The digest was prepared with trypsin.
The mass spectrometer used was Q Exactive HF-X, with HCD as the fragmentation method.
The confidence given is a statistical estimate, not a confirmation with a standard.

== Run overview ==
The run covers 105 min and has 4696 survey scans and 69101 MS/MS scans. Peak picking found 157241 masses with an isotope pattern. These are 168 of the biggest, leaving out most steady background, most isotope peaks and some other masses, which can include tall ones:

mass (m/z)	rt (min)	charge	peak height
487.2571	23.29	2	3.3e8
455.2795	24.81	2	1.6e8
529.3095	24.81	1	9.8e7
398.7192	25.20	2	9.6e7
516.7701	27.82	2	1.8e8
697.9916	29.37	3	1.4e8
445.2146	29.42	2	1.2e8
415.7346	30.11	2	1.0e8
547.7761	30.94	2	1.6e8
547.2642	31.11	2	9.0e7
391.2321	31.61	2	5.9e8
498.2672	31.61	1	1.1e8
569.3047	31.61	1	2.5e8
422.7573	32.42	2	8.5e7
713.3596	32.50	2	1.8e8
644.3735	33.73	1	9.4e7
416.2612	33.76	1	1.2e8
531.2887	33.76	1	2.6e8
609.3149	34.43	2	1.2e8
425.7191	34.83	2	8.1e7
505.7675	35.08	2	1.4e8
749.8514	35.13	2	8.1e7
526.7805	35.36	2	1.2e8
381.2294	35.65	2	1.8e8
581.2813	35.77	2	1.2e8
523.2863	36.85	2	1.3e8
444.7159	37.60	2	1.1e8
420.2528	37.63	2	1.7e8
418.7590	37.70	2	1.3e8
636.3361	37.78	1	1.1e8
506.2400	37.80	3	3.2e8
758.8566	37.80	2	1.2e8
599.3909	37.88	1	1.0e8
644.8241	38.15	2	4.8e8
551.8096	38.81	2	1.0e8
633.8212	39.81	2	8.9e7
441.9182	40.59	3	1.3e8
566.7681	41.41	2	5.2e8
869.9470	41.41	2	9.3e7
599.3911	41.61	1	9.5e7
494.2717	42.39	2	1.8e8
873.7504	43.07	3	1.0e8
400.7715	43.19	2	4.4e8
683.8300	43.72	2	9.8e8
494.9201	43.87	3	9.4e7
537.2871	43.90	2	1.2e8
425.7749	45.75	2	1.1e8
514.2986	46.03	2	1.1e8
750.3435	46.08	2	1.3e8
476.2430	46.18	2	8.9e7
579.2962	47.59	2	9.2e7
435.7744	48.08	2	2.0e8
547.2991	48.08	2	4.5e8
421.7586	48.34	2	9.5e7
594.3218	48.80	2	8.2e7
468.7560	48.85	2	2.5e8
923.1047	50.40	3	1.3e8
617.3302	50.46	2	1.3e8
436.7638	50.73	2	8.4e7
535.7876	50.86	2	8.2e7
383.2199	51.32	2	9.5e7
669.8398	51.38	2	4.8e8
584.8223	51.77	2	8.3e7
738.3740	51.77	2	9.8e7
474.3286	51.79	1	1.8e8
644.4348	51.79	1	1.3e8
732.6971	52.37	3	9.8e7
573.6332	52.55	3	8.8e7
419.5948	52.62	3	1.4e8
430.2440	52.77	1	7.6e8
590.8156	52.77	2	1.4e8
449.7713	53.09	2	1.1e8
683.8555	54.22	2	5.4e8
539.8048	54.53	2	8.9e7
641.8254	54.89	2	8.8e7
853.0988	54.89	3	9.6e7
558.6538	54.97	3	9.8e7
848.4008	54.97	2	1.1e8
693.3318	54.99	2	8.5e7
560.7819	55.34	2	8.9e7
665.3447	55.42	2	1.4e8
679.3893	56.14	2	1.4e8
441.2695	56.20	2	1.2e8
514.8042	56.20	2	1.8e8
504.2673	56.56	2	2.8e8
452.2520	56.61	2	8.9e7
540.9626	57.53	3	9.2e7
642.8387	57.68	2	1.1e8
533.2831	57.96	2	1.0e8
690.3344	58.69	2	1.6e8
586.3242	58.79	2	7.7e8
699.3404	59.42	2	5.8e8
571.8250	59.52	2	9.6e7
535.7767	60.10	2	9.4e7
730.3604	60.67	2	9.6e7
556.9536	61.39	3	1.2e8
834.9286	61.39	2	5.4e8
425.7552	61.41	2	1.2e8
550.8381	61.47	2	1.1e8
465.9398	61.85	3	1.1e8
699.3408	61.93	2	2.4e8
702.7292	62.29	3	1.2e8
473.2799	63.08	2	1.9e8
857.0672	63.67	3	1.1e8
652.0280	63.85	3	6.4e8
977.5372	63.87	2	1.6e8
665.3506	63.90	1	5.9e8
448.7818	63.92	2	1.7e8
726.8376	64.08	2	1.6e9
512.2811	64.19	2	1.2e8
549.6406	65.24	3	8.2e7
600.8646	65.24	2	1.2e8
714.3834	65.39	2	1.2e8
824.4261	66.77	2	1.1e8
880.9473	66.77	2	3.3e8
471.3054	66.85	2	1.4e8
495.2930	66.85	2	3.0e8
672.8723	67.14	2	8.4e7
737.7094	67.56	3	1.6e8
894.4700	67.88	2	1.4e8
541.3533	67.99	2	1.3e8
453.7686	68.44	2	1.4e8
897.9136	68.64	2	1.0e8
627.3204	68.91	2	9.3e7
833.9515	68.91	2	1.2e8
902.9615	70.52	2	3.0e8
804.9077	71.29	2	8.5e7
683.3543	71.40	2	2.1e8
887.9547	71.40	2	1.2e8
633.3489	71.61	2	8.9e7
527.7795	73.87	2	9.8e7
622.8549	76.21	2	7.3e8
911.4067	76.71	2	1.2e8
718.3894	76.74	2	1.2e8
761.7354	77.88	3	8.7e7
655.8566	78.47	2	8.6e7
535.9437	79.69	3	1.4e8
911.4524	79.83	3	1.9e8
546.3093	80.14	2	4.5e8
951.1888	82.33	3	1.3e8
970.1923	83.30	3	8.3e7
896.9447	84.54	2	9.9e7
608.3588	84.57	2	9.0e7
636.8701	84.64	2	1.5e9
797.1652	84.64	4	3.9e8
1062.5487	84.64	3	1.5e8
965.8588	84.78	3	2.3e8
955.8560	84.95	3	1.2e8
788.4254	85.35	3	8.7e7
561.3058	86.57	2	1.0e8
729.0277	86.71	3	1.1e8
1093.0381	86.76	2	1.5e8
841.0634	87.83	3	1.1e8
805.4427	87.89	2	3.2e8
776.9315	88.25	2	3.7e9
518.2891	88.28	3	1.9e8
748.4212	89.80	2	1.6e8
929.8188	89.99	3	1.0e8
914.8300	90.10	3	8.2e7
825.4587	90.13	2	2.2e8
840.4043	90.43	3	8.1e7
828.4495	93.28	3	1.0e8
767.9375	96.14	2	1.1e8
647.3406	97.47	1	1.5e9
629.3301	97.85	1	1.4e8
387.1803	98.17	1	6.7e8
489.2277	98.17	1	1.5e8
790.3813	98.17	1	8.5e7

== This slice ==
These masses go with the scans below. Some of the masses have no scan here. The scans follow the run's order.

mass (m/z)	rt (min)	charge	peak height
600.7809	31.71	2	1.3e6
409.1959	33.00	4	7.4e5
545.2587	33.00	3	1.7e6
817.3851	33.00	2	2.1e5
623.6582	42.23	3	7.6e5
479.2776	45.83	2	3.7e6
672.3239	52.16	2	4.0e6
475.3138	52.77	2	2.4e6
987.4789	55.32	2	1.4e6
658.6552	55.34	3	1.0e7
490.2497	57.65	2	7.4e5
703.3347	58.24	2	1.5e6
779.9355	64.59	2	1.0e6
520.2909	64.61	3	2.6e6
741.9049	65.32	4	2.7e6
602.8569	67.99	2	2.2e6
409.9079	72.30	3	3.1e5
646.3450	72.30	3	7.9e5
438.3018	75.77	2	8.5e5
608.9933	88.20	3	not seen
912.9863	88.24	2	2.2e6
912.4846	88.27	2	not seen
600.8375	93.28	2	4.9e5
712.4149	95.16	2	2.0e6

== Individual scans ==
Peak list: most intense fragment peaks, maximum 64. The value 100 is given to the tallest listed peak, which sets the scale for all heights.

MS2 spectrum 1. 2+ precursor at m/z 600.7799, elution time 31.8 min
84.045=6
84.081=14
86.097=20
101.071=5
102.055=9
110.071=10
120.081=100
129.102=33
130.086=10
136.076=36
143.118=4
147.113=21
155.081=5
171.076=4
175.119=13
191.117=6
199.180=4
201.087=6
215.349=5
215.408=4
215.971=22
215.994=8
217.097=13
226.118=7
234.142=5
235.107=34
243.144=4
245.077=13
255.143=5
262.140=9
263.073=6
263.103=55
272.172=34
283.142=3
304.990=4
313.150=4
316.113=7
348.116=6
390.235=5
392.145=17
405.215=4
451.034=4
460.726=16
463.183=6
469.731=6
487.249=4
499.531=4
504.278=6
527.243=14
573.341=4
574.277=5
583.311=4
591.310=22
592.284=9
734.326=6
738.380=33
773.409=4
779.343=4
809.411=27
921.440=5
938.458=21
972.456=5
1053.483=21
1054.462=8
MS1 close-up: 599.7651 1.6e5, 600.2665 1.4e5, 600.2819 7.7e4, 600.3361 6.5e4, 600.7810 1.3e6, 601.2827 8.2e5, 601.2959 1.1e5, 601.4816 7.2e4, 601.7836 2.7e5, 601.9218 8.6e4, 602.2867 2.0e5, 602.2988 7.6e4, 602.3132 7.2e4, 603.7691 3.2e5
Assignment: no reliable match

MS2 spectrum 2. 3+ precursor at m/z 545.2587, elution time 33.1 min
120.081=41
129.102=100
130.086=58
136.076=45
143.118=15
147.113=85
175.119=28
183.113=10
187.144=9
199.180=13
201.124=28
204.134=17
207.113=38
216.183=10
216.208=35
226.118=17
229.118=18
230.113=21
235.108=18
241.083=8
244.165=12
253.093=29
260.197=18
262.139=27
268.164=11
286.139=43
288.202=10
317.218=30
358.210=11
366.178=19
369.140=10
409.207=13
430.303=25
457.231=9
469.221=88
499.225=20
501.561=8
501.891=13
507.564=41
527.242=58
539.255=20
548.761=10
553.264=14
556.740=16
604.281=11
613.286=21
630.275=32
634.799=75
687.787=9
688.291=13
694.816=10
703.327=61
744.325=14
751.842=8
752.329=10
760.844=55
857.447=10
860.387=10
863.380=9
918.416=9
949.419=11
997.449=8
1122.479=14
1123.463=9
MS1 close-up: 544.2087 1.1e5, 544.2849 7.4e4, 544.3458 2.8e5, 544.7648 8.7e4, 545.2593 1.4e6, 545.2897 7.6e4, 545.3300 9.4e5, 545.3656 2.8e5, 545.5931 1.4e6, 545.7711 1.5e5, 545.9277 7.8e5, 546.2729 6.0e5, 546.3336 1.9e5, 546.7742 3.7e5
Assignment: IDHYRPQGEEFDK 99%
Assigned peaks:
120.081=41 <imm(F)>
129.102=100 <y_1-H2O>
130.086=58 <y_1-NH3>
136.076=45 <imm(Y)>
143.118=15 <?>
147.113=85 <y_1>
175.119=28 <?>
183.113=10 <?>
187.144=9 <?>
199.180=13 <?>
201.124=28 <a_2>
204.134=17 <?>
207.113=38 <?>
216.183=10 <?>
216.208=35 <?>
226.118=17 <internal PQ>
229.118=18 <b_2>
230.113=21 <?>
235.108=18 <?>
241.083=8 <?>
244.165=12 <?>
253.093=29 <internal DH>
260.197=18 <?>
262.139=27 <y_2>
268.164=11 <?>
286.139=43 <?>
288.202=10 <?>
317.218=30 <?>
358.210=11 <?>
366.178=19 <b_3>
369.140=10 <?>
409.207=13 <y_3>
430.303=25 <?>
457.231=9 <internal HYR>
469.221=88 <y_11+++>
499.225=20 <?>
501.561=8 <?>
501.891=13 <?>
507.564=41 <y_12+++>
527.242=58 <?>
539.255=20 <prec-H2O+++>
548.761=10 <b_9++>
553.264=14 <y_9++>
556.740=16 <?>
604.281=11 <b_10-H2O++>
613.286=21 <b_10++>
630.275=32 <?>
634.799=75 <y_10++>
687.787=9 <?>
688.291=13 <internal PQGEEF>
694.816=10 <y_11-NH3++>
703.327=61 <y_11++>
744.325=14 <b_12++>
751.842=8 <y_12-H2O++>
752.329=10 <y_12-NH3++>
760.844=55 <y_12++>
857.447=10 <?>
860.387=10 <?>
863.380=9 <?>
918.416=9 <?>
949.419=11 <y_8>
997.449=8 <?>
1122.479=14 <?>
1123.463=9 <?>

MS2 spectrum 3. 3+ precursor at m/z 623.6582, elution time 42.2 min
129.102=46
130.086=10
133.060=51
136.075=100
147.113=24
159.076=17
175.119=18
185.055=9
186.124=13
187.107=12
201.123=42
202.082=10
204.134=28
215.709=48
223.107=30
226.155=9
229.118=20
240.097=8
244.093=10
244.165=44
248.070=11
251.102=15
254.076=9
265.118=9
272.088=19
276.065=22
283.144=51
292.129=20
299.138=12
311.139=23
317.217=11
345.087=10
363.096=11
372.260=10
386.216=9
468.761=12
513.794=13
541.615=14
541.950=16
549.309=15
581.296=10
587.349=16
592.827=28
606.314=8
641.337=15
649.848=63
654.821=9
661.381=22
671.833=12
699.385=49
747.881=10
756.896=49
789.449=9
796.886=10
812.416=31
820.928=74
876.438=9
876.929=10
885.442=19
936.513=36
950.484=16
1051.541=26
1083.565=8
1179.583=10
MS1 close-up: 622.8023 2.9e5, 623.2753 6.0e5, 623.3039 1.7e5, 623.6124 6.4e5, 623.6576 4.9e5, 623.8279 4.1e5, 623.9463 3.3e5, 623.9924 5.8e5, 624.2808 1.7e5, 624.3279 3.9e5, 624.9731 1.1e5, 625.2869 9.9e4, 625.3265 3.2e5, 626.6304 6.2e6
Assignment: VEQDVNSAGLSVNR[+14.0157]PNR 80%
Assigned peaks:
129.102=46 <?>
130.086=10 <?>
133.060=51 <?>
136.075=100 <?>
147.113=24 <?>
159.076=17 <?>
175.119=18 <y_1>
185.055=9 <?>
186.124=13 <?>
187.107=12 <?>
201.123=42 <a_2>
202.082=10 <?>
204.134=28 <?>
215.709=48 <?>
223.107=30 <?>
226.155=9 <?>
229.118=20 <b_2>
240.097=8 <?>
244.093=10 <?>
244.165=44 <?>
248.070=11 <?>
251.102=15 <?>
254.076=9 <?>
265.118=9 <?>
272.088=19 <?>
276.065=22 <?>
283.144=51 <?>
292.129=20 <?>
299.138=12 <?>
311.139=23 <?>
317.217=11 <?>
345.087=10 <?>
363.096=11 <?>
372.260=10 <?>
386.216=9 <y_3>
468.761=12 <?>
513.794=13 <y_9++>
541.615=14 <?>
541.950=16 <?>
549.309=15 <y_10++>
581.296=10 <?>
587.349=16 <?>
592.827=28 <y_11++>
606.314=8 <?>
641.337=15 <y_12-NH3++>
649.848=63 <y_12++>
654.821=9 <?>
661.381=22 <?>
671.833=12 <?>
699.385=49 <y_13++>
747.881=10 <y_14-H2O++>
756.896=49 <y_14++>
789.449=9 <?>
796.886=10 <?>
812.416=31 <y_15-NH3++>
820.928=74 <y_15++>
876.438=9 <y_16-H2O++>
876.929=10 <y_16-NH3++>
885.442=19 <y_16++>
936.513=36 <?>
950.484=16 <?>
1051.541=26 <?>
1083.565=8 <?>
1179.583=10 <?>

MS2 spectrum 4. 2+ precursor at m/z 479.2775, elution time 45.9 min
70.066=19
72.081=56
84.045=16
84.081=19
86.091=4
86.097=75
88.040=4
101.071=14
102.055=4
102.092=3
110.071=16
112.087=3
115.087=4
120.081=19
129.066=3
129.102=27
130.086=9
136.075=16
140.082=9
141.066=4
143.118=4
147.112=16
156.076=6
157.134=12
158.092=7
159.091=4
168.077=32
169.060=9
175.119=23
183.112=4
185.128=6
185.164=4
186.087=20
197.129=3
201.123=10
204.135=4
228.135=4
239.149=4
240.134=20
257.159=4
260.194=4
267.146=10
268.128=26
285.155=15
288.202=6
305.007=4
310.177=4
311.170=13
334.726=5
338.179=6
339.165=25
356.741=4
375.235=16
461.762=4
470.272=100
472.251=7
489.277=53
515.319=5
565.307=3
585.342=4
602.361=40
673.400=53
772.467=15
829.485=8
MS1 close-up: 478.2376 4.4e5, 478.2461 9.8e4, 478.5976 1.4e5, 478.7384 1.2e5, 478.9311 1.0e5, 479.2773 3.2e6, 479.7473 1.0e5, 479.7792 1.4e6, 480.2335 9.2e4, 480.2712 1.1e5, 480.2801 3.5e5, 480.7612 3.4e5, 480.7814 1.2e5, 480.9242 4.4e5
Assignment: QGVALNSLR 99%
Assigned peaks:
70.066=19 <?>
72.081=56 <imm(V)>
84.045=16 <imm(Q-NH3)>
84.081=19 <?>
86.091=4 <?>
86.097=75 <imm(L/I)>
88.040=4 <?>
101.071=14 <a_1>
102.055=4 <?>
102.092=3 <?>
110.071=16 <?>
112.087=3 <imm(R-NH3)>
115.087=4 <?>
120.081=19 <?>
129.066=3 <?>
129.102=27 <?>
130.086=9 <?>
136.075=16 <?>
140.082=9 <?>
141.066=4 <?>
143.118=4 <?>
147.112=16 <?>
156.076=6 <?>
157.134=12 <internal AL-CO>
158.092=7 <a_2>
159.091=4 <?>
168.077=32 <b_2-H2O>
169.060=9 <b_2-NH3>
175.119=23 <y_1>
183.112=4 <internal SL-H2O>
185.128=6 <internal AL>
185.164=4 <?>
186.087=20 <b_2>
197.129=3 <?>
201.123=10 <internal SL>
204.135=4 <?>
228.135=4 <internal LN>
239.149=4 <?>
240.134=20 <?>
257.159=4 <a_3>
260.194=4 <?>
267.146=10 <b_3-H2O>
268.128=26 <b_3-NH3>
285.155=15 <b_3>
288.202=6 <y_2>
305.007=4 <?>
310.177=4 <?>
311.170=13 <?>
334.726=5 <?>
338.179=6 <b_4-H2O>
339.165=25 <b_4-NH3>
356.741=4 <?>
375.235=16 <y_3>
461.762=4 <?>
470.272=100 <prec-H2O++>
472.251=7 <y_4-NH3>
489.277=53 <y_4>
515.319=5 <?>
565.307=3 <b_6-H2O>
585.342=4 <?>
602.361=40 <y_5>
673.400=53 <y_6>
772.467=15 <y_7>
829.485=8 <y_8>

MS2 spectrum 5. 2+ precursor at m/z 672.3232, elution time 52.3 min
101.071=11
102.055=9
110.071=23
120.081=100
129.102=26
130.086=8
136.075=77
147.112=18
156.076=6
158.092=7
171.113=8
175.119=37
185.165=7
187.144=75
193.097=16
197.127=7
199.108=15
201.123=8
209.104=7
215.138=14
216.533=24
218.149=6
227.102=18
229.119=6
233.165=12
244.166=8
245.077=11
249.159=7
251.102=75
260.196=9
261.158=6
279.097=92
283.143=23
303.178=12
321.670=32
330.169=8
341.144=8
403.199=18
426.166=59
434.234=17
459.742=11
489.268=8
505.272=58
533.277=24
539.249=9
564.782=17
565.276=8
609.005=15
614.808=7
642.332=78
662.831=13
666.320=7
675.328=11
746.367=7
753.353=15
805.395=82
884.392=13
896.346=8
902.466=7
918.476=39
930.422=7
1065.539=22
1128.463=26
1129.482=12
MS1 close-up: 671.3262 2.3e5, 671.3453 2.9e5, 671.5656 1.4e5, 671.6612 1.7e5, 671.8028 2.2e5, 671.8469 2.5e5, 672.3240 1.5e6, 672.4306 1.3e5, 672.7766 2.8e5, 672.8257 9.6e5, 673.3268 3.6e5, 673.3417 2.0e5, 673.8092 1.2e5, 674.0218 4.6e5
Assignment: no peptide assigned

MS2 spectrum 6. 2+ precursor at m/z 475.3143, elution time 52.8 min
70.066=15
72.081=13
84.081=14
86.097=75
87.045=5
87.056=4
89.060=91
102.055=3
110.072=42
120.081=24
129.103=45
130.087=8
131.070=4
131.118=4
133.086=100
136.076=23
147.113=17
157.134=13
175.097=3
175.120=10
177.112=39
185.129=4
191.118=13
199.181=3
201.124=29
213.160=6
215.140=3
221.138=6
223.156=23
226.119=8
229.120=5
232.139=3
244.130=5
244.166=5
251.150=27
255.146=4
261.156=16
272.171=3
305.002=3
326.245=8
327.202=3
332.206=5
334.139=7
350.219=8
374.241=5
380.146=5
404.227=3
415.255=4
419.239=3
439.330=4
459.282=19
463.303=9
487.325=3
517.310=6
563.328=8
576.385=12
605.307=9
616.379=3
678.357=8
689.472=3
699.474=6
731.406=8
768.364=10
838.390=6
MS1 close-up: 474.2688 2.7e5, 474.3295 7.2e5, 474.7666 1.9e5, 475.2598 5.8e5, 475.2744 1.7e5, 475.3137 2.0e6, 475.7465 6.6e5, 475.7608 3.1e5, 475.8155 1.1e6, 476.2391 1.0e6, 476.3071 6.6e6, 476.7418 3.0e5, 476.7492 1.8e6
Assignment: HLVILINK 98%
Assigned peaks:
70.066=15 <?>
72.081=13 <imm(V)>
84.081=14 <imm(K-NH3)>
86.097=75 <imm(L/I)>
87.045=5 <?>
87.056=4 <imm(N)>
89.060=91 <?>
102.055=3 <?>
110.072=42 <imm(H)>
120.081=24 <?>
129.103=45 <y_1-H2O>
130.087=8 <y_1-NH3>
131.070=4 <?>
131.118=4 <?>
133.086=100 <?>
136.076=23 <?>
147.113=17 <y_1>
157.134=13 <?>
175.097=3 <?>
175.120=10 <?>
177.112=39 <?>
185.129=4 <?>
191.118=13 <?>
199.181=3 <?>
201.124=29 <?>
213.160=6 <?>
215.140=3 <?>
221.138=6 <?>
223.156=23 <a_2>
226.119=8 <?>
229.120=5 <?>
232.139=3 <?>
244.130=5 <y_2-NH3>
244.166=5 <y_4++>
251.150=27 <b_2>
255.146=4 <?>
261.156=16 <y_2>
272.171=3 <?>
305.002=3 <?>
326.245=8 <internal LVI>
327.202=3 <?>
332.206=5 <b_3-H2O>
334.139=7 <?>
350.219=8 <b_3>
374.241=5 <y_3>
380.146=5 <?>
404.227=3 <?>
415.255=4 <?>
419.239=3 <?>
439.330=4 <internal LVIL>
459.282=19 <?>
463.303=9 <b_4>
487.325=3 <y_4>
517.310=6 <?>
563.328=8 <?>
576.385=12 <b_5>
605.307=9 <?>
616.379=3 <?>
678.357=8 <?>
689.472=3 <b_6>
699.474=6 <y_6>
731.406=8 <?>
768.364=10 <?>
838.390=6 <?>

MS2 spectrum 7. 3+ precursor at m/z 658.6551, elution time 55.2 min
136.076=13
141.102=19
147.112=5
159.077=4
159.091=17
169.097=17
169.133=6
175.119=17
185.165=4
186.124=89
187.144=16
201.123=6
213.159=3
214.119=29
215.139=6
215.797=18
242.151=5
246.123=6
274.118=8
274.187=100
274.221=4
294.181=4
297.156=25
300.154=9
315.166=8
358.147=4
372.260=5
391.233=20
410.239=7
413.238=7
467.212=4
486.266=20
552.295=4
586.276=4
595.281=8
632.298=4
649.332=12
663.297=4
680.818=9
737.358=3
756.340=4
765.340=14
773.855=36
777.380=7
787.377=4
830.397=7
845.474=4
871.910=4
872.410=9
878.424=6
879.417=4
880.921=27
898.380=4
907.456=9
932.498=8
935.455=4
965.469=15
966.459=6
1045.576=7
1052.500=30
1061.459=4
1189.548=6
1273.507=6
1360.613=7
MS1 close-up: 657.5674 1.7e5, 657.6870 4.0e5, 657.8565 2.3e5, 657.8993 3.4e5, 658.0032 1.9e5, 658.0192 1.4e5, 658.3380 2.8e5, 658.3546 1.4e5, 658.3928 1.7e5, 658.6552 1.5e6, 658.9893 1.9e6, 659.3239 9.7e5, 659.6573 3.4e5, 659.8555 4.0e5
Assignment: NVTIWGNHSSTQYPDVR 99%
Assigned peaks:
136.076=13 <imm(Y)>
141.102=19 <?>
147.112=5 <?>
159.077=4 <?>
159.091=17 <imm(W)>
169.097=17 <?>
169.133=6 <?>
175.119=17 <y_1>
185.165=4 <?>
186.124=89 <a_2>
187.144=16 <internal TI-CO>
201.123=6 <internal VT>
213.159=3 <?>
214.119=29 <b_2>
215.139=6 <internal TI>
215.797=18 <?>
242.151=5 <?>
246.123=6 <?>
274.118=8 <?>
274.187=100 <y_2>
274.221=4 <?>
294.181=4 <?>
297.156=25 <b_3-H2O>
300.154=9 <?>
315.166=8 <b_3>
358.147=4 <?>
372.260=5 <?>
391.233=20 <?>
410.239=7 <b_4-H2O>
413.238=7 <?>
467.212=4 <?>
486.266=20 <y_4>
552.295=4 <?>
586.276=4 <y_10-H2O++>
595.281=8 <y_10++>
632.298=4 <y_5-NH3>
649.332=12 <y_5>
663.297=4 <?>
680.818=9 <y_12++>
737.358=3 <?>
756.340=4 <?>
765.340=14 <y_13-NH3++>
773.855=36 <y_13++>
777.380=7 <?>
787.377=4 <?>
830.397=7 <y_14++>
845.474=4 <?>
871.910=4 <y_15-H2O++>
872.410=9 <y_15-NH3++>
878.424=6 <?>
879.417=4 <?>
880.921=27 <y_15++>
898.380=4 <?>
907.456=9 <?>
932.498=8 <?>
935.455=4 <?>
965.469=15 <y_8>
966.459=6 <?>
1045.576=7 <?>
1052.500=30 <y_9>
1061.459=4 <?>
1189.548=6 <y_10>
1273.507=6 <?>
1360.613=7 <y_12>

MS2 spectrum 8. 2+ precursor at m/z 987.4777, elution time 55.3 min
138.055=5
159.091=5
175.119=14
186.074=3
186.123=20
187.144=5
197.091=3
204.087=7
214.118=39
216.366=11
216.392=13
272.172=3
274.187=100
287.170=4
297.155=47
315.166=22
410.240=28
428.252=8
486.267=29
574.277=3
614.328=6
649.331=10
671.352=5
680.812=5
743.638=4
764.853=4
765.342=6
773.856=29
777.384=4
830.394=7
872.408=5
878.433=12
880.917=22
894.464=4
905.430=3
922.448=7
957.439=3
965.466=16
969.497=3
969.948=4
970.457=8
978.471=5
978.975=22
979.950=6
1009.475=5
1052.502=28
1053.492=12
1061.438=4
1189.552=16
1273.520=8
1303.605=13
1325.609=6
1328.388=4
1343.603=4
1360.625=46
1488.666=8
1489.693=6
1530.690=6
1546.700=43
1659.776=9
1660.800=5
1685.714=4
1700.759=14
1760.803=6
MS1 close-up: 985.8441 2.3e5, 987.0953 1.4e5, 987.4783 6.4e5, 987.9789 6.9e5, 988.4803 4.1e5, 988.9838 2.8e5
The same neutral mass as scan 7, at another charge and at about the same time. Shared peaks include that scan's y_8, y_9, y_10, y_12, y_12++, y_13++, y_14++ and y_15++.
Assignment: NVTIWGNHSSTQYPDVR 99%
Assigned peaks:
138.055=5 <?>
159.091=5 <imm(W)>
175.119=14 <y_1>
186.074=3 <?>
186.123=20 <a_2>
187.144=5 <?>
197.091=3 <b_2-NH3>
204.087=7 <?>
214.118=39 <b_2>
216.366=11 <?>
216.392=13 <?>
272.172=3 <?>
274.187=100 <y_2>
287.170=4 <a_3>
297.155=47 <b_3-H2O>
315.166=22 <b_3>
410.240=28 <b_4-H2O>
428.252=8 <b_4>
486.267=29 <y_4>
574.277=3 <?>
614.328=6 <b_5>
649.331=10 <y_5>
671.352=5 <b_6>
680.812=5 <y_12++>
743.638=4 <?>
764.853=4 <y_13-H2O++>
765.342=6 <y_13-NH3++>
773.856=29 <y_13++>
777.384=4 <y_6>
830.394=7 <y_14++>
872.408=5 <y_15-NH3++>
878.433=12 <y_7>
880.917=22 <y_15++>
894.464=4 <?>
905.430=3 <b_8-NH3>
922.448=7 <b_8>
957.439=3 <?>
965.466=16 <y_8>
969.497=3 <?>
969.948=4 <?>
970.457=8 <?>
978.471=5 <prec-H2O++>
978.975=22 <prec-NH3++>
979.950=6 <?>
1009.475=5 <b_9>
1052.502=28 <y_9>
1053.492=12 <?>
1061.438=4 <?>
1189.552=16 <y_10>
1273.520=8 <?>
1303.605=13 <y_11>
1325.609=6 <b_12>
1328.388=4 <?>
1343.603=4 <y_12-NH3>
1360.625=46 <y_12>
1488.666=8 <b_13>
1489.693=6 <?>
1530.690=6 <?>
1546.700=43 <y_13>
1659.776=9 <y_14>
1660.800=5 <?>
1685.714=4 <?>
1700.759=14 <b_15>
1760.803=6 <y_15>

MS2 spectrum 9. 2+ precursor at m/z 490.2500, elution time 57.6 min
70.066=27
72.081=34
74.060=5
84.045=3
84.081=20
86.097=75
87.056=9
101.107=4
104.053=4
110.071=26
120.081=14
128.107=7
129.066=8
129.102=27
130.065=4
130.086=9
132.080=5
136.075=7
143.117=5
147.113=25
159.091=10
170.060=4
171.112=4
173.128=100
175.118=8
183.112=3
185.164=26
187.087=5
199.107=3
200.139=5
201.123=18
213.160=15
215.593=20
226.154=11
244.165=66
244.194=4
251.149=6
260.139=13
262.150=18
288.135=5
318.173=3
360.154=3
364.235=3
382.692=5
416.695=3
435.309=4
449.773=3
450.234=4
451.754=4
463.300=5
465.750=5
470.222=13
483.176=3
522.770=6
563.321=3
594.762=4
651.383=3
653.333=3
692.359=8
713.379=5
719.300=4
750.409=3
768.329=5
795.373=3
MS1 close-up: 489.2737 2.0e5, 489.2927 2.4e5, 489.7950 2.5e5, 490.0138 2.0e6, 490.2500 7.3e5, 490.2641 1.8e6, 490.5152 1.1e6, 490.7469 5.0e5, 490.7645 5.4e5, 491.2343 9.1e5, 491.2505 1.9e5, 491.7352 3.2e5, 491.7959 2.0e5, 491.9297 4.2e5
Assignment: TWELMTAK 95%
Assigned peaks:
70.066=27 <?>
72.081=34 <?>
74.060=5 <a_1>
84.045=3 <imm(E-H2O)>
84.081=20 <imm(K-NH3)>
86.097=75 <imm(L/I)>
87.056=9 <?>
101.107=4 <imm(K)>
104.053=4 <imm(M)>
110.071=26 <?>
120.081=14 <?>
128.107=7 <?>
129.066=8 <?>
129.102=27 <y_1-H2O>
130.065=4 <?>
130.086=9 <y_1-NH3>
132.080=5 <?>
136.075=7 <?>
143.117=5 <?>
147.113=25 <y_1>
159.091=10 <imm(W)>
170.060=4 <?>
171.112=4 <?>
173.128=100 <?>
175.118=8 <?>
183.112=3 <?>
185.164=26 <?>
187.087=5 <?>
199.107=3 <?>
200.139=5 <y_2-H2O>
201.123=18 <y_2-NH3>
213.160=15 <?>
215.593=20 <?>
226.154=11 <?>
244.165=66 <?>
244.194=4 <?>
251.149=6 <?>
260.139=13 <a_2>
262.150=18 <?>
288.135=5 <b_2>
318.173=3 <?>
360.154=3 <?>
364.235=3 <?>
382.692=5 <?>
416.695=3 <?>
435.309=4 <?>
449.773=3 <?>
450.234=4 <y_4>
451.754=4 <?>
463.300=5 <?>
465.750=5 <?>
470.222=13 <?>
483.176=3 <?>
522.770=6 <?>
563.321=3 <y_5>
594.762=4 <?>
651.383=3 <?>
653.333=3 <?>
692.359=8 <y_6>
713.379=5 <?>
719.300=4 <?>
750.409=3 <?>
768.329=5 <?>
795.373=3 <?>

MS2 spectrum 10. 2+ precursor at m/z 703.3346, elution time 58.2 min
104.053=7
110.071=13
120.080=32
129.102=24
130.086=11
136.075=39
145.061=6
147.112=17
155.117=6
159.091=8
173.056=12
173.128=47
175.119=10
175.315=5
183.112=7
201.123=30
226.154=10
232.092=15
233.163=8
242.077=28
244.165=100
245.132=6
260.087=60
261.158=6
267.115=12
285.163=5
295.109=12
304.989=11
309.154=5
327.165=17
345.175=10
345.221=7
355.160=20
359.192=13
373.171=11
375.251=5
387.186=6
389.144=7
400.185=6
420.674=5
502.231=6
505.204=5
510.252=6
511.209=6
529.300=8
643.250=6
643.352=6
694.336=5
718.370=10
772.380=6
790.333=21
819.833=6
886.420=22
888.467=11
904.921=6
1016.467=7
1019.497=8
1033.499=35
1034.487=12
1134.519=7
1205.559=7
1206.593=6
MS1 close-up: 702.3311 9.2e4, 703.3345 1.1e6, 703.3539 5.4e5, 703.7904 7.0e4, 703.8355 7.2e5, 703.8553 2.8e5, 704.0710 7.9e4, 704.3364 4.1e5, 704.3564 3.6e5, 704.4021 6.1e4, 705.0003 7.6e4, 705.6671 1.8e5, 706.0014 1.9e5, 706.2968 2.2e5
Assignment: DGSIFNQN[+0.9840]GIDPK 90%; alternatively DGSIFNQ[+0.9840]NGIDPK 10%
Assigned peaks for the leading candidate:
104.053=7 <?>
110.071=13 <?>
120.080=32 <imm(F)>
129.102=24 <y_1-H2O>
130.086=11 <y_1-NH3>
136.075=39 <?>
145.061=6 <a_2>
147.112=17 <y_1>
155.117=6 <?>
159.091=8 <?>
173.056=12 <b_2>
173.128=47 <internal SI-CO>
175.119=10 <?>
175.315=5 <?>
183.112=7 <internal SI-H2O>
201.123=30 <internal SI>
226.154=10 <y_2-H2O>
232.092=15 <a_3>
233.163=8 <internal IF-CO>
242.077=28 <b_3-H2O>
244.165=100 <y_2>
245.132=6 <?>
260.087=60 <b_3>
261.158=6 <internal IF>
267.115=12 <?>
285.163=5 <?>
295.109=12 <?>
304.989=11 <?>
309.154=5 <?>
327.165=17 <?>
345.175=10 <a_4>
345.221=7 <?>
355.160=20 <b_4-H2O>
359.192=13 <y_3>
373.171=11 <b_4>
375.251=5 <?>
387.186=6 <?>
389.144=7 <?>
400.185=6 <?>
420.674=5 <?>
502.231=6 <b_5-H2O>
505.204=5 <internal FNQN[+0.9840]>
510.252=6 <?>
511.209=6 <?>
529.300=8 <y_5>
643.250=6 <?>
643.352=6 <?>
694.336=5 <prec-H2O++>
718.370=10 <?>
772.380=6 <y_7>
790.333=21 <?>
819.833=6 <?>
886.420=22 <y_8>
888.467=11 <?>
904.921=6 <?>
1016.467=7 <y_9-NH3>
1019.497=8 <?>
1033.499=35 <y_9>
1034.487=12 <?>
1134.519=7 <?>
1205.559=7 <?>
1206.593=6 <?>

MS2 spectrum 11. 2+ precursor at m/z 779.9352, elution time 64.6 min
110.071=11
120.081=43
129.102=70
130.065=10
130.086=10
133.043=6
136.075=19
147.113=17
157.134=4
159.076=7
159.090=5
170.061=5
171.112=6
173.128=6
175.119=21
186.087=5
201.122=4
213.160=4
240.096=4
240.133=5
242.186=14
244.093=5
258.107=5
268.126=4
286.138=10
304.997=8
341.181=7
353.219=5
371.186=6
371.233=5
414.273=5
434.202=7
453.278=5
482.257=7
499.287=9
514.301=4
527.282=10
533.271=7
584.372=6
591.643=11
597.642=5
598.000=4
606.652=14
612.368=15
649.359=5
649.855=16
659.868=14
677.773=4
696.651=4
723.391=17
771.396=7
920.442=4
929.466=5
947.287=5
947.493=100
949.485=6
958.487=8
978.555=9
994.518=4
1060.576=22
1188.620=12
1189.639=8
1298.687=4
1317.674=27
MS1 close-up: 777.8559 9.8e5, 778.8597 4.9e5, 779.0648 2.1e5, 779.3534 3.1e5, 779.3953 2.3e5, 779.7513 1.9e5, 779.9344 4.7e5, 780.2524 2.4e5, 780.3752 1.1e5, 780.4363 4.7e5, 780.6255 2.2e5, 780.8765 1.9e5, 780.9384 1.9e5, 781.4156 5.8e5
Assignment: IKEQLPFAVVGSDR 99%
Assigned peaks:
110.071=11 <?>
120.081=43 <imm(F)>
129.102=70 <?>
130.065=10 <?>
130.086=10 <?>
133.043=6 <?>
136.075=19 <?>
147.113=17 <?>
157.134=4 <?>
159.076=7 <?>
159.090=5 <?>
170.061=5 <?>
171.112=6 <internal AV>
173.128=6 <?>
175.119=21 <y_1>
186.087=5 <?>
201.122=4 <?>
213.160=4 <?>
240.096=4 <internal EQ-H2O>
240.133=5 <?>
242.186=14 <b_2>
244.093=5 <?>
258.107=5 <internal EQ>
268.126=4 <?>
286.138=10 <?>
304.997=8 <?>
341.181=7 <?>
353.219=5 <b_3-H2O>
371.186=6 <?>
371.233=5 <b_3>
414.273=5 <?>
434.202=7 <y_4>
453.278=5 <?>
482.257=7 <b_4-NH3>
499.287=9 <b_4>
514.301=4 <internal PFAVV>
527.282=10 <?>
533.271=7 <y_5>
584.372=6 <a_5>
591.643=11 <?>
597.642=5 <?>
598.000=4 <?>
606.652=14 <?>
612.368=15 <b_5>
649.359=5 <?>
649.855=16 <?>
659.868=14 <?>
677.773=4 <?>
696.651=4 <?>
723.391=17 <y_13++>
771.396=7 <?>
920.442=4 <?>
929.466=5 <y_9-H2O>
947.287=5 <?>
947.493=100 <y_9>
949.485=6 <?>
958.487=8 <?>
978.555=9 <?>
994.518=4 <?>
1060.576=22 <y_10>
1188.620=12 <y_11>
1189.639=8 <?>
1298.687=4 <?>
1317.674=27 <y_12>

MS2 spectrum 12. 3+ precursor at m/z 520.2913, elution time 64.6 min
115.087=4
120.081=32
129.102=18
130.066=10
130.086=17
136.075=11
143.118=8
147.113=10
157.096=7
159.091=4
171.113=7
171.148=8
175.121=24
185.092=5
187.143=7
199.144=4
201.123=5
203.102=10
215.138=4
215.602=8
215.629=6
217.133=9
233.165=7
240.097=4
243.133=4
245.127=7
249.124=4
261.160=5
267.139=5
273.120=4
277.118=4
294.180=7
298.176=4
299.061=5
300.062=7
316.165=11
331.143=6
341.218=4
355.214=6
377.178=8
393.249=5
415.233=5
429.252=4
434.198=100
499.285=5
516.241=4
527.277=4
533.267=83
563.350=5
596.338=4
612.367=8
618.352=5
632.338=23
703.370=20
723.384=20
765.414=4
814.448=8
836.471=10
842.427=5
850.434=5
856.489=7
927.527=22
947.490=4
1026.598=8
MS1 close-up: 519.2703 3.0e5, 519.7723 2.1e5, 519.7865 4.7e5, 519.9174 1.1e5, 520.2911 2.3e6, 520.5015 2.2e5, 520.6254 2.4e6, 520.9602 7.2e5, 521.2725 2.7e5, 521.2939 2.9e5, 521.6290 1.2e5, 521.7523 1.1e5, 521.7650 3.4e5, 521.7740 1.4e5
The same neutral mass as scan 11, at another charge and at about the same time. Recurring here: scan 11's b_4, b_5, y_1, y_4, y_5, y_9 and y_13++.
Assignment: IKEQLPFAVVGSDR 99%
Assigned peaks:
115.087=4 <?>
120.081=32 <imm(F)>
129.102=18 <internal VG-CO>
130.066=10 <?>
130.086=17 <?>
136.075=11 <?>
143.118=8 <internal AV-CO>
147.113=10 <?>
157.096=7 <internal VG>
159.091=4 <?>
171.113=7 <internal AV>
171.148=8 <internal VV-CO>
175.121=24 <y_1>
185.092=5 <?>
187.143=7 <?>
199.144=4 <internal VV>
201.123=5 <?>
203.102=10 <?>
215.138=4 <?>
215.602=8 <?>
215.629=6 <?>
217.133=9 <internal PF-CO>
233.165=7 <?>
240.097=4 <?>
243.133=4 <?>
245.127=7 <internal PF>
249.124=4 <?>
261.160=5 <?>
267.139=5 <y_5++>
273.120=4 <y_2-NH3>
277.118=4 <?>
294.180=7 <?>
298.176=4 <b_5-NH3++>
299.061=5 <?>
300.062=7 <?>
316.165=11 <internal PFA>
331.143=6 <?>
341.218=4 <?>
355.214=6 <b_6++>
377.178=8 <y_3>
393.249=5 <?>
415.233=5 <internal PFAV>
429.252=4 <?>
434.198=100 <y_4>
499.285=5 <b_4>
516.241=4 <y_5-NH3>
527.277=4 <?>
533.267=83 <y_5>
563.350=5 <?>
596.338=4 <?>
612.367=8 <b_5>
618.352=5 <?>
632.338=23 <y_6>
703.370=20 <y_7>
723.384=20 <y_13++>
765.414=4 <?>
814.448=8 <?>
836.471=10 <?>
842.427=5 <?>
850.434=5 <y_8>
856.489=7 <b_7>
927.527=22 <b_8>
947.490=4 <y_9>
1026.598=8 <b_9>

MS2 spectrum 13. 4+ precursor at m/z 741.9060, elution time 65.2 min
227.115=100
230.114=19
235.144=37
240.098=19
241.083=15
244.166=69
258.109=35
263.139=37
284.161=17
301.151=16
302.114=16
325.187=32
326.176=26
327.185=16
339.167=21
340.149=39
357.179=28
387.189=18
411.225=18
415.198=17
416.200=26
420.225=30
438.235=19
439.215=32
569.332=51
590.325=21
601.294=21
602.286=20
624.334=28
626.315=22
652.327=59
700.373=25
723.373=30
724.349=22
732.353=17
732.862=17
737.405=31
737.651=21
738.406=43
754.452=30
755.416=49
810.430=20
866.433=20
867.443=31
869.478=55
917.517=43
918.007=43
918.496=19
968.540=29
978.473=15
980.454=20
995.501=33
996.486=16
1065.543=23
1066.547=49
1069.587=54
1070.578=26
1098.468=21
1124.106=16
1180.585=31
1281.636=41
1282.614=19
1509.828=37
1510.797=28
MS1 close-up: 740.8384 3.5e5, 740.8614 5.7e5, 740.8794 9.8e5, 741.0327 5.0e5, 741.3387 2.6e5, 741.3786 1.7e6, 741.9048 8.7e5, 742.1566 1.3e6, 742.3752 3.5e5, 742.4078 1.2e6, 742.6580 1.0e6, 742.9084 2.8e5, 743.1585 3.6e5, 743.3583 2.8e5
Assignment: SNVILIGGVNEKGQTLNSVVMYDVKTGK picked at isotope +1 25%
Assigned peaks:
227.115=100 <?>
230.114=19 <?>
235.144=37 <?>
240.098=19 <?>
241.083=15 <?>
244.166=69 <?>
258.109=35 <?>
263.139=37 <?>
284.161=17 <?>
301.151=16 <b_3>
302.114=16 <?>
325.187=32 <?>
326.176=26 <?>
327.185=16 <?>
339.167=21 <?>
340.149=39 <?>
357.179=28 <?>
387.189=18 <?>
411.225=18 <?>
415.198=17 <?>
416.200=26 <?>
420.225=30 <?>
438.235=19 <?>
439.215=32 <?>
569.332=51 <?>
590.325=21 <?>
601.294=21 <?>
602.286=20 <?>
624.334=28 <?>
626.315=22 <?>
652.327=59 <?>
700.373=25 <?>
723.373=30 <?>
724.349=22 <?>
732.353=17 <?>
732.862=17 <?>
737.405=31 <prec-NH3++++>
737.651=21 <prec-NH3++++ iso1>
738.406=43 <?>
754.452=30 <b_8>
755.416=49 <?>
810.430=20 <y_7>
866.433=20 <?>
867.443=31 <?>
869.478=55 <b_17++>
917.517=43 <?>
918.007=43 <?>
918.496=19 <?>
968.540=29 <?>
978.473=15 <?>
980.454=20 <?>
995.501=33 <?>
996.486=16 <?>
1065.543=23 <?>
1066.547=49 <?>
1069.587=54 <?>
1070.578=26 <?>
1098.468=21 <?>
1124.106=16 <?>
1180.585=31 <?>
1281.636=41 <?>
1282.614=19 <?>
1509.828=37 <?>
1510.797=28 <b_15>

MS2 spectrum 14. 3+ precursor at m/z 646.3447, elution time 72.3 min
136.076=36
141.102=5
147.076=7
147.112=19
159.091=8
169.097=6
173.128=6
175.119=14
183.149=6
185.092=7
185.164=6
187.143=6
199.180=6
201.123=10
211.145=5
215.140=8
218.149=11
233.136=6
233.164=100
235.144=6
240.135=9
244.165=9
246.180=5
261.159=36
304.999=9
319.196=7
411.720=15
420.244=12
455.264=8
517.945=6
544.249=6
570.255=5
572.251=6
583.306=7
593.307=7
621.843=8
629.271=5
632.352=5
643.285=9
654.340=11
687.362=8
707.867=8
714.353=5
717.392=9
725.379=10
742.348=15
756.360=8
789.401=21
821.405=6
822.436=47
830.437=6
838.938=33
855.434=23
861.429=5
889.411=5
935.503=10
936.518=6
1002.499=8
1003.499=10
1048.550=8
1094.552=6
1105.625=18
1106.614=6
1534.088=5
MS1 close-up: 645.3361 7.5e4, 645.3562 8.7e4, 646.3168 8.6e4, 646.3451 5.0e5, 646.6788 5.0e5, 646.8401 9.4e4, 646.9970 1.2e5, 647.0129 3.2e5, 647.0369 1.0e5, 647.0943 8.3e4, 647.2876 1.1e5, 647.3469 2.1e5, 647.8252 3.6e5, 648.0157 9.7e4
Assignment: FIVYGDHGILPAAYTTAK 99%
Assigned peaks:
136.076=36 <imm(Y)>
141.102=5 <internal PA-CO>
147.076=7 <?>
147.112=19 <y_1>
159.091=8 <?>
169.097=6 <internal PA>
173.128=6 <?>
175.119=14 <?>
183.149=6 <internal LP-CO>
185.092=7 <?>
185.164=6 <?>
187.143=6 <?>
199.180=6 <?>
201.123=10 <y_2-NH3>
211.145=5 <internal LP>
215.140=8 <?>
218.149=11 <y_2>
233.136=6 <?>
233.164=100 <a_2>
235.144=6 <?>
240.135=9 <internal PAA>
244.165=9 <?>
246.180=5 <?>
261.159=36 <b_2>
304.999=9 <?>
319.196=7 <y_3>
411.720=15 <y_8++>
420.244=12 <y_4>
455.264=8 <?>
517.945=6 <?>
544.249=6 <?>
570.255=5 <?>
572.251=6 <?>
583.306=7 <y_5>
593.307=7 <?>
621.843=8 <y_12++>
629.271=5 <?>
632.352=5 <?>
643.285=9 <?>
654.340=11 <y_6>
687.362=8 <?>
707.867=8 <y_14++>
714.353=5 <?>
717.392=9 <?>
725.379=10 <y_7>
742.348=15 <?>
756.360=8 <?>
789.401=21 <y_15++>
821.405=6 <?>
822.436=47 <y_8>
830.437=6 <?>
838.938=33 <y_16++>
855.434=23 <?>
861.429=5 <?>
889.411=5 <b_8>
935.503=10 <?>
936.518=6 <?>
1002.499=8 <b_9>
1003.499=10 <?>
1048.550=8 <?>
1094.552=6 <?>
1105.625=18 <y_11>
1106.614=6 <?>
1534.088=5 <?>

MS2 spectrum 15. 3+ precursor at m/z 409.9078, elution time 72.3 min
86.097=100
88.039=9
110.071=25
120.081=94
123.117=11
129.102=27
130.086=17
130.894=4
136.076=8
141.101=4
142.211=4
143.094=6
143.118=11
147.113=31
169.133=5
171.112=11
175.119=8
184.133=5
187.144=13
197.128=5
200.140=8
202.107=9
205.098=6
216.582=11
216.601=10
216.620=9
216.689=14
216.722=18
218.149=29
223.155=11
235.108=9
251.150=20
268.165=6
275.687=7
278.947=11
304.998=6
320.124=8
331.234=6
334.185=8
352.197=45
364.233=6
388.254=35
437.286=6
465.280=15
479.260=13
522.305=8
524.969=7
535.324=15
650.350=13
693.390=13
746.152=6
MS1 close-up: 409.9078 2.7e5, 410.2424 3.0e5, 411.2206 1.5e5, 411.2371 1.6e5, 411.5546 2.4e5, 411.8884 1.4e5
Assignment: TIHIIDFGLAK 99%
Assigned peaks:
86.097=100 <imm(L/I)>
88.039=9 <imm(D)>
110.071=25 <imm(H)>
120.081=94 <imm(F)>
123.117=11 <?>
129.102=27 <y_1-H2O>
130.086=17 <y_1-NH3>
130.894=4 <?>
136.076=8 <?>
141.101=4 <?>
142.211=4 <?>
143.094=6 <?>
143.118=11 <internal GL-CO>
147.113=31 <y_1>
169.133=5 <?>
171.112=11 <internal GL>
175.119=8 <?>
184.133=5 <?>
187.144=13 <a_2>
197.128=5 <b_2-H2O>
200.140=8 <y_2-H2O>
202.107=9 <?>
205.098=6 <internal FG>
216.582=11 <?>
216.601=10 <?>
216.620=9 <?>
216.689=14 <?>
216.722=18 <?>
218.149=29 <y_2>
223.155=11 <internal IH-CO>
235.108=9 <?>
251.150=20 <internal IH>
268.165=6 <y_5++>
275.687=7 <?>
278.947=11 <?>
304.998=6 <?>
320.124=8 <internal DFG>
331.234=6 <y_3>
334.185=8 <b_3-H2O>
352.197=45 <b_3>
364.233=6 <internal IHI>
388.254=35 <y_4>
437.286=6 <a_4>
465.280=15 <b_4>
479.260=13 <internal HIID>
522.305=8 <?>
524.969=7 <?>
535.324=15 <y_5>
650.350=13 <y_6>
693.390=13 <b_6>
746.152=6 <?>

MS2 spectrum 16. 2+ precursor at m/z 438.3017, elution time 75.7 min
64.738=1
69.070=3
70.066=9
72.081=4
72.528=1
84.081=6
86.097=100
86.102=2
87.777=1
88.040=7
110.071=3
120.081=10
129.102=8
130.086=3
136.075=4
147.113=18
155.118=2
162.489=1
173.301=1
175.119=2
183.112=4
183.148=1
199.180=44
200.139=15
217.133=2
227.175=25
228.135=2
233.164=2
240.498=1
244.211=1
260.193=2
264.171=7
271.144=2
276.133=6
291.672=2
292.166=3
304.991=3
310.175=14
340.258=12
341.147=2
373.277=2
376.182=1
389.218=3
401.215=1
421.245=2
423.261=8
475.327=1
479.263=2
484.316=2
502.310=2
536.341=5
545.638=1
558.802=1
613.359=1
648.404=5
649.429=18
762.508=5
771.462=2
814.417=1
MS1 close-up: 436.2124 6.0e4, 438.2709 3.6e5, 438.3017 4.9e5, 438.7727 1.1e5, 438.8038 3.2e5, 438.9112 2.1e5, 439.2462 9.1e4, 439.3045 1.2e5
Assignment: IILLLYK 90%
Assigned peaks:
64.738=1 <?>
69.070=3 <?>
70.066=9 <?>
72.081=4 <?>
72.528=1 <?>
84.081=6 <imm(K-NH3)>
86.097=100 <imm(L/I)>
86.102=2 <?>
87.777=1 <?>
88.040=7 <?>
110.071=3 <?>
120.081=10 <?>
129.102=8 <y_1-H2O>
130.086=3 <y_1-NH3>
136.075=4 <imm(Y)>
147.113=18 <y_1>
155.118=2 <?>
162.489=1 <?>
173.301=1 <?>
175.119=2 <?>
183.112=4 <?>
183.148=1 <?>
199.180=44 <a_2>
200.139=15 <?>
217.133=2 <?>
227.175=25 <b_2>
228.135=2 <?>
233.164=2 <?>
240.498=1 <?>
244.211=1 <?>
260.193=2 <?>
264.171=7 <?>
271.144=2 <?>
276.133=6 <?>
291.672=2 <?>
292.166=3 <y_2-H2O>
304.991=3 <?>
310.175=14 <y_2>
340.258=12 <b_3>
341.147=2 <?>
373.277=2 <?>
376.182=1 <?>
389.218=3 <?>
401.215=1 <?>
421.245=2 <?>
423.261=8 <y_3>
475.327=1 <?>
479.263=2 <?>
484.316=2 <?>
502.310=2 <?>
536.341=5 <y_4>
545.638=1 <?>
558.802=1 <?>
613.359=1 <?>
648.404=5 <?>
649.429=18 <y_5>
762.508=5 <y_6>
771.462=2 <?>
814.417=1 <?>

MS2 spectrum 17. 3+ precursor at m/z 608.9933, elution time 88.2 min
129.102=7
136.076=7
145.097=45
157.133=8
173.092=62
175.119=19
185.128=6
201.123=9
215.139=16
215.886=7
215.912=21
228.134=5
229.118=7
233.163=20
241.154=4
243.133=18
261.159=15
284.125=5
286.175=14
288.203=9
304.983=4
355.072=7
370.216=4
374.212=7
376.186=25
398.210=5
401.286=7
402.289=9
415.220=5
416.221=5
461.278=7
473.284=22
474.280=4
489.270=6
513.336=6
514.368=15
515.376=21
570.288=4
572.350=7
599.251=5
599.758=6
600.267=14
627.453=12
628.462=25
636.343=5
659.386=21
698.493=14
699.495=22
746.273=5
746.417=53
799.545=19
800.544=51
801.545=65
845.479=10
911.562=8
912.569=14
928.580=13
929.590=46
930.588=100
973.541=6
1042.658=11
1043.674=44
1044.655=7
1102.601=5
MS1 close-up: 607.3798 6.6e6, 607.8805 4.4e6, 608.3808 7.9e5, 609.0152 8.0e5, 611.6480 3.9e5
Assignment: LFDIFSQQVSSVVQAR picked at isotope +1 95%
Assigned peaks:
129.102=7 <?>
136.076=7 <?>
145.097=45 <?>
157.133=8 <?>
173.092=62 <?>
175.119=19 <y_1>
185.128=6 <?>
201.123=9 <?>
215.139=16 <?>
215.886=7 <?>
215.912=21 <?>
228.134=5 <?>
229.118=7 <?>
233.163=20 <a_2>
241.154=4 <?>
243.133=18 <?>
261.159=15 <b_2>
284.125=5 <?>
286.175=14 <internal SVV>
288.203=9 <?>
304.983=4 <?>
355.072=7 <?>
370.216=4 <?>
374.212=7 <y_3>
376.186=25 <b_3>
398.210=5 <?>
401.286=7 <?>
402.289=9 <?>
415.220=5 <?>
416.221=5 <?>
461.278=7 <a_4>
473.284=22 <y_4>
474.280=4 <?>
489.270=6 <b_4>
513.336=6 <?>
514.368=15 <?>
515.376=21 <?>
570.288=4 <?>
572.350=7 <y_5>
599.251=5 <?>
599.758=6 <?>
600.267=14 <?>
627.453=12 <?>
628.462=25 <?>
636.343=5 <b_5>
659.386=21 <y_6>
698.493=14 <?>
699.495=22 <?>
746.273=5 <?>
746.417=53 <y_7>
799.545=19 <?>
800.544=51 <?>
801.545=65 <?>
845.479=10 <y_8>
911.562=8 <?>
912.569=14 <?>
928.580=13 <?>
929.590=46 <?>
930.588=100 <?>
973.541=6 <y_9>
1042.658=11 <?>
1043.674=44 <?>
1044.655=7 <?>
1102.601=5 <?>

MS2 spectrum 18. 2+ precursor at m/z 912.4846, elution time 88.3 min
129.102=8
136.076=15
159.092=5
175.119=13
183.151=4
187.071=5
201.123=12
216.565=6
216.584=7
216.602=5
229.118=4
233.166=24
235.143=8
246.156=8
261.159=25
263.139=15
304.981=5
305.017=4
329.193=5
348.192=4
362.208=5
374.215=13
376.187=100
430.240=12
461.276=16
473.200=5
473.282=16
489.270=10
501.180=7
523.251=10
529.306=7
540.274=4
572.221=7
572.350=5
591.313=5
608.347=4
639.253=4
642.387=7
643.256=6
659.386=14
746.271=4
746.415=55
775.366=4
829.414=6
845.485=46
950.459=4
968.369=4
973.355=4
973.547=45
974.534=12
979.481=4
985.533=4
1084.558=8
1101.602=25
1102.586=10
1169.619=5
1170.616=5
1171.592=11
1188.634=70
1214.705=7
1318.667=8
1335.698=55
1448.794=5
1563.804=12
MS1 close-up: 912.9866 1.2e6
Assignment: LFDIFSQQVSSVVQAR 99%
Assigned peaks:
129.102=8 <?>
136.076=15 <?>
159.092=5 <?>
175.119=13 <y_1>
183.151=4 <?>
187.071=5 <?>
201.123=12 <internal DI-CO>
216.565=6 <?>
216.584=7 <?>
216.602=5 <?>
229.118=4 <internal DI>
233.166=24 <a_2>
235.143=8 <?>
246.156=8 <y_2>
261.159=25 <b_2>
263.139=15 <?>
304.981=5 <?>
305.017=4 <?>
329.193=5 <?>
348.192=4 <a_3>
362.208=5 <?>
374.215=13 <y_3>
376.187=100 <b_3>
430.240=12 <?>
461.276=16 <a_4>
473.200=5 <?>
473.282=16 <y_4>
489.270=10 <b_4>
501.180=7 <?>
523.251=10 <internal FDIF>
529.306=7 <?>
540.274=4 <?>
572.221=7 <?>
572.350=5 <y_5>
591.313=5 <?>
608.347=4 <?>
639.253=4 <?>
642.387=7 <?>
643.256=6 <?>
659.386=14 <y_6>
746.271=4 <?>
746.415=55 <y_7>
775.366=4 <?>
829.414=6 <?>
845.485=46 <y_8>
950.459=4 <?>
968.369=4 <?>
973.355=4 <?>
973.547=45 <y_9>
974.534=12 <?>
979.481=4 <b_8>
985.533=4 <?>
1084.558=8 <?>
1101.602=25 <y_10>
1102.586=10 <?>
1169.619=5 <?>
1170.616=5 <y_11-H2O>
1171.592=11 <?>
1188.634=70 <y_11>
1214.705=7 <?>
1318.667=8 <y_12-NH3>
1335.698=55 <y_12>
1448.794=5 <y_13>
1563.804=12 <y_14>

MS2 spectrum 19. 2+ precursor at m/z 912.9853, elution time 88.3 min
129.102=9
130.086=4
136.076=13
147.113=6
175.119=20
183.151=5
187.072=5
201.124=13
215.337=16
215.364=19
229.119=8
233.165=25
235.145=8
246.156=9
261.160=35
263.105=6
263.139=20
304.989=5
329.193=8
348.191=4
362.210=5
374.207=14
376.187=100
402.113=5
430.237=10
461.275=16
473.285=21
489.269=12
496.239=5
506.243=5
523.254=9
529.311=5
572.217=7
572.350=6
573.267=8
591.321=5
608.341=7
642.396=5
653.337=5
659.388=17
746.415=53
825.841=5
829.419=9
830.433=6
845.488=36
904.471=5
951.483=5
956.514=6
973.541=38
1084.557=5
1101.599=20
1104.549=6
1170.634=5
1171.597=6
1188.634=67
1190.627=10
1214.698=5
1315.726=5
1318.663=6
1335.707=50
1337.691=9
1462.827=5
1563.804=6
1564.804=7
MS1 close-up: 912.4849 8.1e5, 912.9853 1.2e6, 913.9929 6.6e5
Assignment: LFDIFSQQVSSVVQAR picked at isotope +1 99%
Assigned peaks:
129.102=9 <?>
130.086=4 <?>
136.076=13 <?>
147.113=6 <?>
175.119=20 <y_1>
183.151=5 <?>
187.072=5 <?>
201.124=13 <internal DI-CO>
215.337=16 <?>
215.364=19 <?>
229.119=8 <internal DI>
233.165=25 <a_2>
235.145=8 <?>
246.156=9 <y_2>
261.160=35 <b_2>
263.105=6 <?>
263.139=20 <?>
304.989=5 <?>
329.193=8 <?>
348.191=4 <a_3>
362.210=5 <?>
374.207=14 <?>
376.187=100 <b_3>
402.113=5 <?>
430.237=10 <?>
461.275=16 <a_4>
473.285=21 <y_4>
489.269=12 <b_4>
496.239=5 <?>
506.243=5 <?>
523.254=9 <internal FDIF>
529.311=5 <?>
572.217=7 <?>
572.350=6 <y_5>
573.267=8 <?>
591.321=5 <?>
608.341=7 <?>
642.396=5 <?>
653.337=5 <?>
659.388=17 <y_6>
746.415=53 <y_7>
825.841=5 <?>
829.419=9 <?>
830.433=6 <?>
845.488=36 <y_8>
904.471=5 <?>
951.483=5 <?>
956.514=6 <y_9-NH3>
973.541=38 <y_9>
1084.557=5 <?>
1101.599=20 <y_10>
1104.549=6 <?>
1170.634=5 <y_11-H2O>
1171.597=6 <y_11-NH3>
1188.634=67 <y_11>
1190.627=10 <?>
1214.698=5 <?>
1315.726=5 <?>
1318.663=6 <y_12-NH3>
1335.707=50 <y_12>
1337.691=9 <?>
1462.827=5 <?>
1563.804=6 <y_14>
1564.804=7 <y_14 iso1>

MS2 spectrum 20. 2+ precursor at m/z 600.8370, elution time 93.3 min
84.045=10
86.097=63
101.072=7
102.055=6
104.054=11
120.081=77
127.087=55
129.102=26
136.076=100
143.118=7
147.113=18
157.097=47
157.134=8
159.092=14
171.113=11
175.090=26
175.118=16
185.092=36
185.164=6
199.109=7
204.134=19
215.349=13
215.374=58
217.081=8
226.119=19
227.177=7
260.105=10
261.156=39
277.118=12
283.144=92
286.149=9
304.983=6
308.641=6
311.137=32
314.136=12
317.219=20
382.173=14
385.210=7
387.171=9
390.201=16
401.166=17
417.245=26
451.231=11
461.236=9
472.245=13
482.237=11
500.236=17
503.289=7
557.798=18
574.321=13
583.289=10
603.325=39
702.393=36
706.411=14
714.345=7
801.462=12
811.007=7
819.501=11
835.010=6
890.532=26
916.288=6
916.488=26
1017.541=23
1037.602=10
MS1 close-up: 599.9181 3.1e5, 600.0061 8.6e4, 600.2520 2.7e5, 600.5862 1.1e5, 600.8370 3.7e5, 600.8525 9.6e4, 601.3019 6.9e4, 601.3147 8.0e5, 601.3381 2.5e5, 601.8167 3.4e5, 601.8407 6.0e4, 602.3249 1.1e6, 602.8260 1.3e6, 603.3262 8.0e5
Assignment: YFALFE[+14.0157]IVGK 40%
Assigned peaks:
84.045=10 <?>
86.097=63 <imm(L/I)>
101.072=7 <?>
102.055=6 <?>
104.054=11 <?>
120.081=77 <imm(F)>
127.087=55 <?>
129.102=26 <y_1-H2O>
136.076=100 <imm(Y)>
143.118=7 <?>
147.113=18 <y_1>
157.097=47 <?>
157.134=8 <?>
159.092=14 <?>
171.113=11 <?>
175.090=26 <?>
175.118=16 <?>
185.092=36 <?>
185.164=6 <?>
199.109=7 <?>
204.134=19 <y_2>
215.349=13 <?>
215.374=58 <?>
217.081=8 <?>
226.119=19 <?>
227.177=7 <?>
260.105=10 <?>
261.156=39 <?>
277.118=12 <?>
283.144=92 <a_2>
286.149=9 <?>
304.983=6 <?>
308.641=6 <?>
311.137=32 <b_2>
314.136=12 <?>
317.219=20 <?>
382.173=14 <b_3>
385.210=7 <?>
387.171=9 <?>
390.201=16 <?>
401.166=17 <?>
417.245=26 <?>
451.231=11 <?>
461.236=9 <?>
472.245=13 <?>
482.237=11 <?>
500.236=17 <?>
503.289=7 <internal FE[+14.0157]IV>
557.798=18 <?>
574.321=13 <?>
583.289=10 <?>
603.325=39 <?>
702.393=36 <?>
706.411=14 <y_6>
714.345=7 <?>
801.462=12 <?>
811.007=7 <?>
819.501=11 <y_7>
835.010=6 <?>
890.532=26 <y_8>
916.288=6 <?>
916.488=26 <?>
1017.541=23 <?>
1037.602=10 <y_9>

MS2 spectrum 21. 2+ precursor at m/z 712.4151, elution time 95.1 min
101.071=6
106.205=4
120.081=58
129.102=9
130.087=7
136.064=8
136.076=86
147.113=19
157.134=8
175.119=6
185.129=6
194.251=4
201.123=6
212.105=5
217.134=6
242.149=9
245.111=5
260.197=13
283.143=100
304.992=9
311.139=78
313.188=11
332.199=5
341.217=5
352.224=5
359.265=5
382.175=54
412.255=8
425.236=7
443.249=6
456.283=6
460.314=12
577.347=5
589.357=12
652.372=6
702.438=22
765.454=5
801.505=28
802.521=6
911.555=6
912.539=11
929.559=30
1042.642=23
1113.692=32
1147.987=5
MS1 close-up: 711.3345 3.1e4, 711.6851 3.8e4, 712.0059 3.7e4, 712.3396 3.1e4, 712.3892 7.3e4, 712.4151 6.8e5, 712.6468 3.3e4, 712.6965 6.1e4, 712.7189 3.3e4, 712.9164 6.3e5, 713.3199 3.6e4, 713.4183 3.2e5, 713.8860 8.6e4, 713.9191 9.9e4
Assignment: YFALQVLETVIK 99%
Assigned peaks:
101.071=6 <imm(Q)>
106.205=4 <?>
120.081=58 <imm(F)>
129.102=9 <y_1-H2O>
130.087=7 <y_1-NH3>
136.064=8 <?>
136.076=86 <imm(Y)>
147.113=19 <y_1>
157.134=8 <internal AL-CO>
175.119=6 <?>
185.129=6 <internal AL>
194.251=4 <?>
201.123=6 <internal TV>
212.105=5 <?>
217.134=6 <?>
242.149=9 <internal LQ>
245.111=5 <?>
260.197=13 <y_2>
283.143=100 <a_2>
304.992=9 <?>
311.139=78 <b_2>
313.188=11 <internal ALQ>
332.199=5 <internal FAL>
341.217=5 <internal LQV>
352.224=5 <?>
359.265=5 <y_3>
382.175=54 <b_3>
412.255=8 <internal ALQV>
425.236=7 <?>
443.249=6 <internal VLET>
456.283=6 <y_8-H2O++>
460.314=12 <y_4>
577.347=5 <?>
589.357=12 <y_5>
652.372=6 <?>
702.438=22 <y_6>
765.454=5 <?>
801.505=28 <y_7>
802.521=6 <?>
911.555=6 <y_8-H2O>
912.539=11 <y_8-NH3>
929.559=30 <y_8>
1042.642=23 <y_9>
1113.692=32 <y_10>
1147.987=5 <?>

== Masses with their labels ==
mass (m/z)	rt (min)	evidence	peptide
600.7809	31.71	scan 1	unassigned
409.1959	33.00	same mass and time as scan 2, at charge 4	IDHYRPQGEEFDK
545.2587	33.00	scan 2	IDHYRPQGEEFDK
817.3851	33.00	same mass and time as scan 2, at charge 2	IDHYRPQGEEFDK
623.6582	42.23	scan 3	VEQDVNSAGLSVNR[+14.0157]PNR (uncertain)
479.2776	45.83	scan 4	QGVALNSLR
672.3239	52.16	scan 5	unassigned
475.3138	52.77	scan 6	HLVILINK
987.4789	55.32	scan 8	NVTIWGNHSSTQYPDVR
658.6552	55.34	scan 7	NVTIWGNHSSTQYPDVR
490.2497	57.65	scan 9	TWELMTAK
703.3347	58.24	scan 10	DGSIFNQN[+0.9840]GIDPK (site uncertain)
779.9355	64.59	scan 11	IKEQLPFAVVGSDR
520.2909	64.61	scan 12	IKEQLPFAVVGSDR
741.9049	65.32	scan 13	SNVILIGGVNEKGQTLNSVVMYDVKTGK picked at isotope +1 (only a guess)
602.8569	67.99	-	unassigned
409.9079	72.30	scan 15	TIHIIDFGLAK
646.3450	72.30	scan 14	FIVYGDHGILPAAYTTAK
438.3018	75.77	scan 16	IILLLYK
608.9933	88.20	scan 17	LFDIFSQQVSSVVQAR picked at isotope +1
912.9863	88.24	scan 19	LFDIFSQQVSSVVQAR picked at isotope +1
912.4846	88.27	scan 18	LFDIFSQQVSSVVQAR
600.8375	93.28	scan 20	YFALFE[+14.0157]IVGK (only a guess)
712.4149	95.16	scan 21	YFALQVLETVIK